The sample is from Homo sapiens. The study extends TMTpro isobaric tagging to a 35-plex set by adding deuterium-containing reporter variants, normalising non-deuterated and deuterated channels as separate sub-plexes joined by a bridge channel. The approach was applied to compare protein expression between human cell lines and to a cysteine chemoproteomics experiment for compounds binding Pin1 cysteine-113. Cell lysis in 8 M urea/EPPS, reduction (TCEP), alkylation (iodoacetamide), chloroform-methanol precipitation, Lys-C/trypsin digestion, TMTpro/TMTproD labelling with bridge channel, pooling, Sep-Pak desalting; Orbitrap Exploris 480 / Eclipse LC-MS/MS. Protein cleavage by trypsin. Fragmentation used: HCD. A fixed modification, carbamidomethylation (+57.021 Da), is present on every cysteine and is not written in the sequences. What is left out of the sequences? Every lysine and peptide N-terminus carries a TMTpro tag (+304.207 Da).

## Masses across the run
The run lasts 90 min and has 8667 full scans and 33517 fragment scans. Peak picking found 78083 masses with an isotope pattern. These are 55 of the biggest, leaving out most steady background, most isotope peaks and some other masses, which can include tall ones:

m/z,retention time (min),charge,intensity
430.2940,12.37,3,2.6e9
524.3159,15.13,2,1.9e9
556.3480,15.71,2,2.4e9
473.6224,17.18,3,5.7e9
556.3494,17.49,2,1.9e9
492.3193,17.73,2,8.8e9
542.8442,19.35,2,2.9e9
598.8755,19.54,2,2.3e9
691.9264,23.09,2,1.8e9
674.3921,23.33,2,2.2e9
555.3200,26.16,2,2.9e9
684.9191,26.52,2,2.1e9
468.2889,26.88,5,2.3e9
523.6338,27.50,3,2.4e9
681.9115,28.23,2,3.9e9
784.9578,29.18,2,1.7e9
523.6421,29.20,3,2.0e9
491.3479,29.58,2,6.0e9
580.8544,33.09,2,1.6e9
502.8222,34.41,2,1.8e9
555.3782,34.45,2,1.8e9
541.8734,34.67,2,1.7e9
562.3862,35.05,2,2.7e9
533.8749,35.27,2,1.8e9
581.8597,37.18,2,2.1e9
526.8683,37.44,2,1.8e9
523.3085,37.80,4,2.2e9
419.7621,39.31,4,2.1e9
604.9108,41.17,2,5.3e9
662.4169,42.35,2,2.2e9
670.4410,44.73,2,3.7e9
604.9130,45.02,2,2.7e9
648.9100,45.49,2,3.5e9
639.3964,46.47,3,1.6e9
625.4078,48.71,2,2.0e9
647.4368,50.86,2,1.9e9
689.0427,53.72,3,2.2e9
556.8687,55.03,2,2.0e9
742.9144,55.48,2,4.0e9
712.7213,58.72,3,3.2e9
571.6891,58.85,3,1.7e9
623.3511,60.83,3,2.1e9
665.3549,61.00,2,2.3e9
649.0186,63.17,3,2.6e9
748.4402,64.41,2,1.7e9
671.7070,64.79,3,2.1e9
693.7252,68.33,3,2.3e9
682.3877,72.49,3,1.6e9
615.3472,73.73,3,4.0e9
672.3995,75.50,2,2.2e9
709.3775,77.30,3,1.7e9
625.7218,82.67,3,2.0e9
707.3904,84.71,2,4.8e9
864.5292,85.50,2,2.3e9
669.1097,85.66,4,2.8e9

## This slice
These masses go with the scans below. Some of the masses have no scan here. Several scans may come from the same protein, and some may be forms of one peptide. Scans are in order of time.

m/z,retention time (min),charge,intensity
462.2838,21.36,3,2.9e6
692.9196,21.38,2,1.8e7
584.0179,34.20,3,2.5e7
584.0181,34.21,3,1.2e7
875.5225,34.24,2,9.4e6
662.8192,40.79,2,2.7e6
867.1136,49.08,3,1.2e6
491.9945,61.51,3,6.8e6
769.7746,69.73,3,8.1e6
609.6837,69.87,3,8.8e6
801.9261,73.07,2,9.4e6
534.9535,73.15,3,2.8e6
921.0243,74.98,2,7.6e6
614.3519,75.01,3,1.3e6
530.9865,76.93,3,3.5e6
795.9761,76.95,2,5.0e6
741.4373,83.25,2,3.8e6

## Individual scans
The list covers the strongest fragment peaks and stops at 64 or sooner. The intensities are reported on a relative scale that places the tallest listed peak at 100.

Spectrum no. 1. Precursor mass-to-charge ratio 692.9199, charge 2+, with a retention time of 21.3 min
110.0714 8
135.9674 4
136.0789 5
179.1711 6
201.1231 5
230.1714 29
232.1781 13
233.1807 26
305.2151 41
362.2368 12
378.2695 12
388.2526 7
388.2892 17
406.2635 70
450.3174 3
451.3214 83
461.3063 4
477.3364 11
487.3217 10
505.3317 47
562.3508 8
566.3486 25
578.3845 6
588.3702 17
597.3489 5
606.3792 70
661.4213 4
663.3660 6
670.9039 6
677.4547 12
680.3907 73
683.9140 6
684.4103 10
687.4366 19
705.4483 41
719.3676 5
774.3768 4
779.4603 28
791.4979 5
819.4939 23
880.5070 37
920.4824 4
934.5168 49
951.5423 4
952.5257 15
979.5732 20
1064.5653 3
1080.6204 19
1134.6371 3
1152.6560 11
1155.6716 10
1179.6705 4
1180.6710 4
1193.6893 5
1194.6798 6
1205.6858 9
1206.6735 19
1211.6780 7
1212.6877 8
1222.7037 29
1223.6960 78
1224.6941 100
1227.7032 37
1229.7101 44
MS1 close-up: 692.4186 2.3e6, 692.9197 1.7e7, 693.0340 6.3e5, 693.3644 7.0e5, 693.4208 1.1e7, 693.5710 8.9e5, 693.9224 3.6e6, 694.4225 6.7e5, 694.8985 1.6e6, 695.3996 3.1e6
Proposed sequence: TVTVNDK (confidence 0.99)
From: Unconventional myosin-IXb (MYO9B, Q13459)
Labelled peaks: y1 451.3214, y3 680.3907, b3 606.3792, b1 406.2635, b6 934.5168, b2 505.3317, intact tag 305.2151, b4 705.4483, y5 880.5070, y4 779.4603, y2 566.3486, b5 819.4939, y6 979.5732, b4-H2O 687.4366, b3-H2O 588.3702, a1 378.2695, a4 677.4547, a2 477.3364, precursor-NH3++ 684.4103, b2-H2O 487.3217, y3-NH3 663.3660, a3 578.3845, precursor-H2O++ 683.9140, VT internal 201.1231, a5 791.4979

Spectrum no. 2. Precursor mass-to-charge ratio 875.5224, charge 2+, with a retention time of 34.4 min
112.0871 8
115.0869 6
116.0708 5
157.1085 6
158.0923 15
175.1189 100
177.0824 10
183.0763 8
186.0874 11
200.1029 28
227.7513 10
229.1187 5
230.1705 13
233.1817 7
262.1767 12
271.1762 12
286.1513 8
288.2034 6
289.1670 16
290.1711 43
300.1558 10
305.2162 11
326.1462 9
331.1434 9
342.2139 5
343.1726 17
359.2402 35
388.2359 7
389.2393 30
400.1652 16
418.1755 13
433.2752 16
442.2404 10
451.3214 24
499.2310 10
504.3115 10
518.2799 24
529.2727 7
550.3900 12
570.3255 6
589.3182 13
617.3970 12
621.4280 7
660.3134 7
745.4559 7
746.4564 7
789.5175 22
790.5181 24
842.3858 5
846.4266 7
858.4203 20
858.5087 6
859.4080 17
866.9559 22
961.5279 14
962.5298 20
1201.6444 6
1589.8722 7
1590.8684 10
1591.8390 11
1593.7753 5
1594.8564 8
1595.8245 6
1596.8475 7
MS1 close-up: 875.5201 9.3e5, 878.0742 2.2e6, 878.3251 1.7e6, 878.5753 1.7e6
Proposed sequence: QALQTDPAAVK (confidence 0.90)
From: Unconventional myosin-IXb (MYO9B, Q13459)
Labelled peaks: y1 451.3214, y5 789.5175, b1 433.2752, b6 961.5279, b3 617.3970, y2 550.3900, intact tag 305.2162, b2 504.3115, y3 621.4280, b4 745.4559

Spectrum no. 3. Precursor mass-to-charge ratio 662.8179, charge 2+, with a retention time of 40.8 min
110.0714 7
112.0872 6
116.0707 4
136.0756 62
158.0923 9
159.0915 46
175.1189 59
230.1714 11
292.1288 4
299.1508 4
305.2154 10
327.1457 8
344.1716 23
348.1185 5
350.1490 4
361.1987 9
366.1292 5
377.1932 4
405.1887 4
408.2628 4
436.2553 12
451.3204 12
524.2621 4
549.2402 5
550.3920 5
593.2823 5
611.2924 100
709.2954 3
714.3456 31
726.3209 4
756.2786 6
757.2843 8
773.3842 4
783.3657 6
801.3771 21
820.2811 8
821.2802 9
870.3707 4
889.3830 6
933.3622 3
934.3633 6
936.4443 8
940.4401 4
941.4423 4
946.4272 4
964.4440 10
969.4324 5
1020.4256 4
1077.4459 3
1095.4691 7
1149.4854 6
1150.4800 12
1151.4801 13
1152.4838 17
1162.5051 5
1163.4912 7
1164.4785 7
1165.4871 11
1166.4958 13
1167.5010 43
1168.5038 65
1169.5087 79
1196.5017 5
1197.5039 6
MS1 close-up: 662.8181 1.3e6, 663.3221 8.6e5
Proposed sequence: MYDSYWR (confidence 0.99)
From: Sestrin-3 (SESN3, P58005)
Labelled peaks: y4 611.2924, imm. Y 136.0756, y1 175.1189, imm. W 159.0915, b3 714.3456, y2-NH3 344.1716, b4 801.3771, b1 436.2553, b5 964.4440, intact tag 305.2154, y2 361.1987, y1-NH3 158.0923, a5 936.4443, imm. R-NH3 112.0872, y6 889.3830, b4-H2O 783.3657, YDS-H2O internal 348.1185, y4-H2O 593.2823, YDS internal 366.1292, a1 408.2628, y5 726.3209, y3 524.2621, b5-H2O 946.4272, a4 773.3842, YW internal 350.1490, y5-NH3 709.2954

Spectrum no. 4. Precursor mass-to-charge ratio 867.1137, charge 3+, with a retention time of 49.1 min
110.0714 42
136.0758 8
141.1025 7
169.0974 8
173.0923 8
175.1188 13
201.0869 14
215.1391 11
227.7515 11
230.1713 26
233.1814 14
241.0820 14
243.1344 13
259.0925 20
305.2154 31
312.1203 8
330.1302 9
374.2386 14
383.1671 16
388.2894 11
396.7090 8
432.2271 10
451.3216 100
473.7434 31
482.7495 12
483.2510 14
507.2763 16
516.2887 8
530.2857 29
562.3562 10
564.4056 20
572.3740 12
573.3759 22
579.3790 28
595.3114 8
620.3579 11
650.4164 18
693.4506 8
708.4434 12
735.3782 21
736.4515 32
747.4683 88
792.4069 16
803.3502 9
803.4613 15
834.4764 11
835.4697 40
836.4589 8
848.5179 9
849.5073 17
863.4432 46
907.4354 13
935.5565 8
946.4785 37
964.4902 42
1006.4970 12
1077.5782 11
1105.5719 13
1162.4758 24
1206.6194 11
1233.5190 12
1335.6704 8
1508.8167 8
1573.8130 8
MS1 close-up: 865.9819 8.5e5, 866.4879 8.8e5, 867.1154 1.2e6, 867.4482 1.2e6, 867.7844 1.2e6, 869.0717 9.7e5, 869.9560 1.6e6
Proposed sequence: SDIDGATLEEAEESTPAQK (confidence 0.99)
From: Teashirt homolog 3 (TSHZ3, Q63HK5)
Labelled peaks: y1 451.3216, y4 747.4683, b6 863.4432, b7 964.4902, b7-H2O 946.4785, intact tag 305.2154, y2 579.3790, b4 735.3782, EE internal 259.0925, y3 650.4164, b2 507.2763, b5 792.4069, EE-H2O internal 241.0820, EA internal 201.0869, y4++ 374.2386, LE internal 243.1344, b3 620.3579, TL internal 215.1391, b8 1077.5782, b9 1206.6194, y2-NH3 562.3562, EEA internal 330.1302, y5 848.5179, AT internal 173.0923, b10 1335.6704, PA internal 169.0974, EEA-H2O internal 312.1203, y6 935.5565, PA-CO internal 141.1025

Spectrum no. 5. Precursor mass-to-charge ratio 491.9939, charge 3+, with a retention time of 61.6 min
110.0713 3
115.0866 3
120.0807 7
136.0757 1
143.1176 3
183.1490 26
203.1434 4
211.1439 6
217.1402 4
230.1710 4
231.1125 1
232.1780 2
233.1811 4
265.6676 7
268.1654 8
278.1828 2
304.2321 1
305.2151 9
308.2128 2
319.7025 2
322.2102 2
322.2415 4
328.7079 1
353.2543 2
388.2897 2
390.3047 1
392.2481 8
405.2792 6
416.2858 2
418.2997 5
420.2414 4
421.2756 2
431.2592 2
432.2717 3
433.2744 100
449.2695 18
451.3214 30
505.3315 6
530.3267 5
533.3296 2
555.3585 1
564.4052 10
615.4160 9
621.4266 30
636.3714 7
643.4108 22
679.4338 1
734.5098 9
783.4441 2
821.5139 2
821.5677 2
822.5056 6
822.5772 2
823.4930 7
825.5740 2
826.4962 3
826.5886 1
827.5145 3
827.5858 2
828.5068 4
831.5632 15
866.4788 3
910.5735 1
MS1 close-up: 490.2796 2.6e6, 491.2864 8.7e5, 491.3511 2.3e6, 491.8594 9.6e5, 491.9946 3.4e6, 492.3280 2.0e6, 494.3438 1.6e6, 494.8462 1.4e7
Proposed sequence: QPLPLGLK (confidence 0.90); QPLPLGIK (confidence 0.10)
The I/L forms fit the peaks equally well.
From: Isoform 3 of Metal cation symporter ZIP14 (SLC39A14, Q15043-2) (or a close relative)
Labelled peaks, assuming the first: b1 433.2744, y3 621.4266, y1 451.3214, PL-CO internal 183.1490, b3 643.4108, y5 831.5632, y2 564.4052, intact tag 305.2151, a3 615.4160, y4 734.5098, PLG internal 268.1654, a1 405.2792, PL internal 211.1439, b2 530.3267, y5++ 416.2858, b6 910.5735

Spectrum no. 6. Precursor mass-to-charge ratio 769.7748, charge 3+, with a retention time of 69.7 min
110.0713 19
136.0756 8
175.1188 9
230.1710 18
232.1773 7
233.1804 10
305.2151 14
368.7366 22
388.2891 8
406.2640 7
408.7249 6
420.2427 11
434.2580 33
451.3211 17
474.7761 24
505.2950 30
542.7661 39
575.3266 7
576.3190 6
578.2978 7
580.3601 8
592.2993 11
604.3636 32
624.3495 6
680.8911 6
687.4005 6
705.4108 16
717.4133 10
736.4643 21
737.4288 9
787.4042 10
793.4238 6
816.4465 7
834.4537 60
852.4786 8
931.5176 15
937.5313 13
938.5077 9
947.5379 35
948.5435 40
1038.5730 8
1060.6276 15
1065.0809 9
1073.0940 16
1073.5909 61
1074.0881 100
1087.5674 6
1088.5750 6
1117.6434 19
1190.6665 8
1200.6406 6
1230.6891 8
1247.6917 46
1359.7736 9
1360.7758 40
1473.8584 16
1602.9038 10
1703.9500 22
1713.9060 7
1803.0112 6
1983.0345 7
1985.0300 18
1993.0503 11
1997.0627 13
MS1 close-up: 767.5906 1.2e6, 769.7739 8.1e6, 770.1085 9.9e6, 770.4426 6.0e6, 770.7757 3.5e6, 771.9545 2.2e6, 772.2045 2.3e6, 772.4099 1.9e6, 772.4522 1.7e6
Proposed sequence: EAVTEILGIEPDREK (confidence 0.99)
From: Translin (TSN, Q15631)
Labelled peaks: b5 834.4537, y8 1247.6917, y5 948.5435, y9 1360.7758, b6 947.5379, b1 434.2580, b3 604.3636, b2 505.2950, y5++ 474.7761, y12 1703.9500, y3++ 368.7366, y3 736.4643, b8 1117.6434, y1 451.3211, y10 1473.8584, b4 705.4108, y5-NH3 931.5176, b7 1060.6276, intact tag 305.2151, y14++ 937.5313, y11 1602.9038, b10 1359.7736, y10++ 737.4288, y12++ 852.4786, y7 1190.6665, y2 580.3601, b5-H2O 816.4465, a1 406.2640, y9++ 680.8911, y8++ 624.3495, y13 1803.0112, b4-H2O 687.4005

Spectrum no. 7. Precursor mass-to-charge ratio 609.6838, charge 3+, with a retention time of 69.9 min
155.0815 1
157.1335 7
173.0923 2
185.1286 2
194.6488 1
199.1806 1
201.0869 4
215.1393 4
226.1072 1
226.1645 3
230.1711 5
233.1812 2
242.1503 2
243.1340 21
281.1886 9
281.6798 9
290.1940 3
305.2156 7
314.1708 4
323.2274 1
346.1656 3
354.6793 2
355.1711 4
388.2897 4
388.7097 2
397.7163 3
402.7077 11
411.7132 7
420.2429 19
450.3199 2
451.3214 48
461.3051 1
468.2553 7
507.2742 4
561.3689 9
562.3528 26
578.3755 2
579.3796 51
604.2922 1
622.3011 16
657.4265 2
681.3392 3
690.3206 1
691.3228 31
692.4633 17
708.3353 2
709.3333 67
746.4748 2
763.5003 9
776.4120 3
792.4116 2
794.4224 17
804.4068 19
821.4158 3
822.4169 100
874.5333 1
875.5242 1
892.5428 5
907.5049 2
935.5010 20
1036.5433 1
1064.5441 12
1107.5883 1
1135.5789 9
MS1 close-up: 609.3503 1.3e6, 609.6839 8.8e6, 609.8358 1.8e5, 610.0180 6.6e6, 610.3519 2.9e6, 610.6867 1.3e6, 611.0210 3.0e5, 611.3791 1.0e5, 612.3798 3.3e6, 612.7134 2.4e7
Proposed sequence: N(deam)SDSILEAIQK (confidence 0.99)
From: NADH dehydrogenase [ubiquinone] flavoprotein 2, mitochondrial (NDUFV2, P19404)
Labelled peaks: b5 822.4169, b4 709.3333, y2 579.3796, y1 451.3214, b4-H2O 691.3228, y2-NH3 562.3528, LE internal 243.1340, b6 935.5010, b1 420.2429, b5-H2O 804.4068, y3 692.4633, a5 794.4224, b3 622.3011, b7 1064.5441, y4 763.5003, b8 1135.5789, y2-NH3++ 281.6798, y2-H2O 561.3689, AI-CO internal 157.1335, intact tag 305.2156, y5 892.5428, LEA internal 314.1708, EA internal 201.0869, LE-CO internal 215.1393, b2 507.2742, y2++ 290.1940, a4 681.3392, y1++ 226.1645, IQ internal 242.1503, EA-CO internal 173.0923, AI internal 185.1286, a6 907.5049, y4-NH3 746.4748, y5-H2O 874.5333, a7 1036.5433, a8 1107.5883, b3-H2O 604.2922, y5-NH3 875.5242

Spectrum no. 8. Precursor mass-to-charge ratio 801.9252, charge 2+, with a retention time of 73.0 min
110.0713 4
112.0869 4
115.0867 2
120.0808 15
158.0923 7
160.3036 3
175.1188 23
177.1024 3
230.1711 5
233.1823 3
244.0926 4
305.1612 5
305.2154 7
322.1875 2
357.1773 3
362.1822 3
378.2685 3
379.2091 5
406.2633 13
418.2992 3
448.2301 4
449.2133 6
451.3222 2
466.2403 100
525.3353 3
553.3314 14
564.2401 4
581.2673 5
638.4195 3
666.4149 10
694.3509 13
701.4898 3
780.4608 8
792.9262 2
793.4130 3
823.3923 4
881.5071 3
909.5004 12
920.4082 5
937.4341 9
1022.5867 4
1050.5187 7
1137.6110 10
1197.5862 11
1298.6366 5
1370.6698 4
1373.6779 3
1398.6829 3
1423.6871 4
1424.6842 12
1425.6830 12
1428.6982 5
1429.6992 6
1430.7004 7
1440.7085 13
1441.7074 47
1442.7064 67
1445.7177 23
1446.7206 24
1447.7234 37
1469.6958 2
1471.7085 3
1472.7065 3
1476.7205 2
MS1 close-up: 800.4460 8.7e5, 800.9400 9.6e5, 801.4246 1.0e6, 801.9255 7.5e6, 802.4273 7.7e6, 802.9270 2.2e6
Proposed sequence: TFINELDSGFR (confidence 0.99)
From: Translin (TSN, Q15631)
Labelled peaks: y4 466.2403, y1 175.1188, imm. F 120.0808, b2 553.3314, b1 406.2633, y6 694.3509, b5 909.5004, y10 1197.5862, b3 666.4149, b7 1137.6110, y8 937.4341, b4 780.4608, y1-NH3 158.0923, intact tag 305.2154, y9 1050.5187, y4-NH3 449.2133, y8-NH3 920.4082, y5 581.2673, y2-NH3 305.1612, y3 379.2091, y5-NH3 564.2401, y4-H2O 448.2301, y7 823.3923, NE internal 244.0926, b6 1022.5867, imm. R-NH3 112.0869, y3-NH3 362.1822, INE internal 357.1773, a3 638.4195, a1 378.2685, a5 881.5071, a2 525.3353, precursor-NH3++ 793.4130, precursor-H2O++ 792.9262, y2 322.1875

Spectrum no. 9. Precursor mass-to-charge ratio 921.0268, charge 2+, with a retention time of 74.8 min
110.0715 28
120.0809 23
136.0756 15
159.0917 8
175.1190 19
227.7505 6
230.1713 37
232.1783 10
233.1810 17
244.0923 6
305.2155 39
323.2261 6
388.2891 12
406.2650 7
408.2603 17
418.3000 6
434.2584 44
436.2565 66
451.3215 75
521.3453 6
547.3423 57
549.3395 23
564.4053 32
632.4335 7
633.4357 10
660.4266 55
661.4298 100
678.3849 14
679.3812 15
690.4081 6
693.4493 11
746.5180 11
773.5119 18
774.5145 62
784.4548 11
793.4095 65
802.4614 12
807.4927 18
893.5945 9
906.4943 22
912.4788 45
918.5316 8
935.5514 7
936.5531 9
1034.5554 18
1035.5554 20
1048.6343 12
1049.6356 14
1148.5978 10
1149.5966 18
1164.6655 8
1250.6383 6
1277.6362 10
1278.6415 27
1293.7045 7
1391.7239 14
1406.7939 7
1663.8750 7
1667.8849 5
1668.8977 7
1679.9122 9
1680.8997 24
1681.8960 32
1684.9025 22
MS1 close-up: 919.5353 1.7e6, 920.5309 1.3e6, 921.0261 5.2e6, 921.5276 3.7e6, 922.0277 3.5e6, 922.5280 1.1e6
Proposed sequence: MIEDLQNELK (confidence 0.90)
From: Structural maintenance of chromosomes protein 5 (SMC5, Q8IY18)
Labelled peaks: y1 451.3215, b1 436.2565, b4 793.4095, intact tag 305.2155, y2 564.4053, b2 549.3395, b5 906.4943, b6 isotope 1035.5554, y4 807.4927, b6 1034.5554, a1 408.2603, b3 678.3849, y6 isotope 1049.6356, y6 1048.6343, y3 693.4493, b8 1277.6362, b7 1148.5978, y5-NH3 918.5316, y5 935.5514, a2 521.3453

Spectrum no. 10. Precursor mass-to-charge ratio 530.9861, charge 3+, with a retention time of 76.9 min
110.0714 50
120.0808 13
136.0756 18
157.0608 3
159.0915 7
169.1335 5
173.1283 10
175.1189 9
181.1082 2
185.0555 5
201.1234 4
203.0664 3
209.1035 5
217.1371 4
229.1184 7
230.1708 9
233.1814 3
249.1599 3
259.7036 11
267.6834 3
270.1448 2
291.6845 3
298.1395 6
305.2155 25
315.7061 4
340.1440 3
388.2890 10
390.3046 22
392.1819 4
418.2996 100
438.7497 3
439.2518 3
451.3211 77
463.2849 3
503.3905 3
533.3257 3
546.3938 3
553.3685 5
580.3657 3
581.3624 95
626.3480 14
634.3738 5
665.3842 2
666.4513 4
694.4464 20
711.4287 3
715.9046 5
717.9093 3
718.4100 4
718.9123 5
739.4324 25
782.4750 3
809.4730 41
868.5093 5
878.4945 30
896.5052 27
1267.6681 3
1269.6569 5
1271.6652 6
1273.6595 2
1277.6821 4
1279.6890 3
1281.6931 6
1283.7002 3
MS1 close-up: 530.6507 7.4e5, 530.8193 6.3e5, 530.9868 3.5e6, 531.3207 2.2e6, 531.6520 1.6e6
Proposed sequence: IYIDSLMK (confidence 0.99)
From: E3 ubiquitin-protein ligase CBL-B (CBLB, Q13191)
Labelled peaks: b1 418.2996, b2 581.3624, y1 451.3211, b4 809.4730, b5-H2O 878.4945, b5 896.5052, intact tag 305.2155, a1 390.3046, b3 694.4464, imm. Y 136.0756, SL-CO internal 173.1283, ID internal 229.1184, a2 553.3685, a5 868.5093, DS-H2O internal 185.0555, YID internal 392.1819, a3 666.4513, SL internal 201.1234, y4 782.4750, DS internal 203.0664, y2++ 291.6845

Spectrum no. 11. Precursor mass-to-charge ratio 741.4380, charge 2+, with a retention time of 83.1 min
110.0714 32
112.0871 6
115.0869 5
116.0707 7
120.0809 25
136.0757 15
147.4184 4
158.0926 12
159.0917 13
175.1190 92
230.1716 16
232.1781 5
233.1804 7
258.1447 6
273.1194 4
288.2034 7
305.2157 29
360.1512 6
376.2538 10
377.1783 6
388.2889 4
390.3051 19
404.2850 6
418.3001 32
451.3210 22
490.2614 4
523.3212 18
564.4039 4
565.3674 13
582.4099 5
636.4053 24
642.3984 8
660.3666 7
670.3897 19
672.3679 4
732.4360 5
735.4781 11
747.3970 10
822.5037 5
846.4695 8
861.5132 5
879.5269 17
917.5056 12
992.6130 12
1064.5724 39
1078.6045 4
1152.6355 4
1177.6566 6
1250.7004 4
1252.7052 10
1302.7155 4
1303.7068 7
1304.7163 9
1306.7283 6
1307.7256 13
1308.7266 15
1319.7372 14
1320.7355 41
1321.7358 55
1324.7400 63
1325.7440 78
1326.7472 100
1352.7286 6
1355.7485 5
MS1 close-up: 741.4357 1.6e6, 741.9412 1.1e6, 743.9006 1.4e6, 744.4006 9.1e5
Proposed sequence: IFAVSGLISDR (confidence 0.99)
From: E3 ubiquitin-protein ligase RNF220 (RNF220, Q5VTB9)
Labelled peaks: y1 175.1190, y10 1064.5724, b1 418.3001, intact tag 305.2157, imm. F 120.0809, b3 636.4053, a1 390.3051, b6 879.5269, b2 565.3674, y9 917.5056, y1-NH3 158.0926, b7 992.6130, b4 735.4781, y7 747.3970, y8 846.4695, y6 660.3666, y3-NH3 360.1512, imm. R-NH3 112.0871, y3 377.1783, AVS internal 258.1447, b5 822.5037, b6-H2O 861.5132, precursor-H2O++ 732.4360, y4 490.2614, y2-NH3 273.1194

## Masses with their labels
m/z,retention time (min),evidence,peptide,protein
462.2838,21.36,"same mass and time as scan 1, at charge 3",TVTVNDK,MYO9B
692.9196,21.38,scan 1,TVTVNDK,MYO9B
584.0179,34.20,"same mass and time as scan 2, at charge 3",QALQTDPAAVK,MYO9B
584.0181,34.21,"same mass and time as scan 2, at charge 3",QALQTDPAAVK,MYO9B
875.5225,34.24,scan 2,QALQTDPAAVK,MYO9B
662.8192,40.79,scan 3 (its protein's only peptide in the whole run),MYDSYWR,SESN3 (rests on one peptide)
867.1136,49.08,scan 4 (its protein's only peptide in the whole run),SDIDGATLEEAEESTPAQK,TSHZ3 (rests on one peptide)
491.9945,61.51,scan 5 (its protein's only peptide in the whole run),QPLPLGLK,SLC39A14 (or a close relative) (rests on one peptide)
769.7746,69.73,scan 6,EAVTEILGIEPDREK,TSN
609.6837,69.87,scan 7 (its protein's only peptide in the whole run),N(deam)SDSILEAIQK,NDUFV2 (rests on one peptide)
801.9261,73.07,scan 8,TFINELDSGFR,TSN
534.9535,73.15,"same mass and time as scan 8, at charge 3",TFINELDSGFR,TSN
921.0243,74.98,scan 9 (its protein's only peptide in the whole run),MIEDLQNELK,SMC5 (rests on one peptide)
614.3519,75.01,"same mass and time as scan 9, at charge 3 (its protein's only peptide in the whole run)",MIEDLQNELK,SMC5 (rests on one peptide)
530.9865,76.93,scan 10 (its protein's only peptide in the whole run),IYIDSLMK,CBLB (rests on one peptide)
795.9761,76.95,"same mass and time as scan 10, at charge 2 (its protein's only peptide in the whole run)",IYIDSLMK,CBLB (rests on one peptide)
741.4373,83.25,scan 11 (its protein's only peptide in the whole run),IFAVSGLISDR,RNF220 (rests on one peptide)

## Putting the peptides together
- Scans 1 and 2: 2 peptides of Unconventional myosin-IXb (MYO9B, Q13459). These scans cover residues 458-464 and 1748-1758 of its 2157 residues.
- Scans 6 and 8: 2 peptides of Translin (TSN, Q15631). These scans cover residues 117-131 and 172-182 of its 228 residues.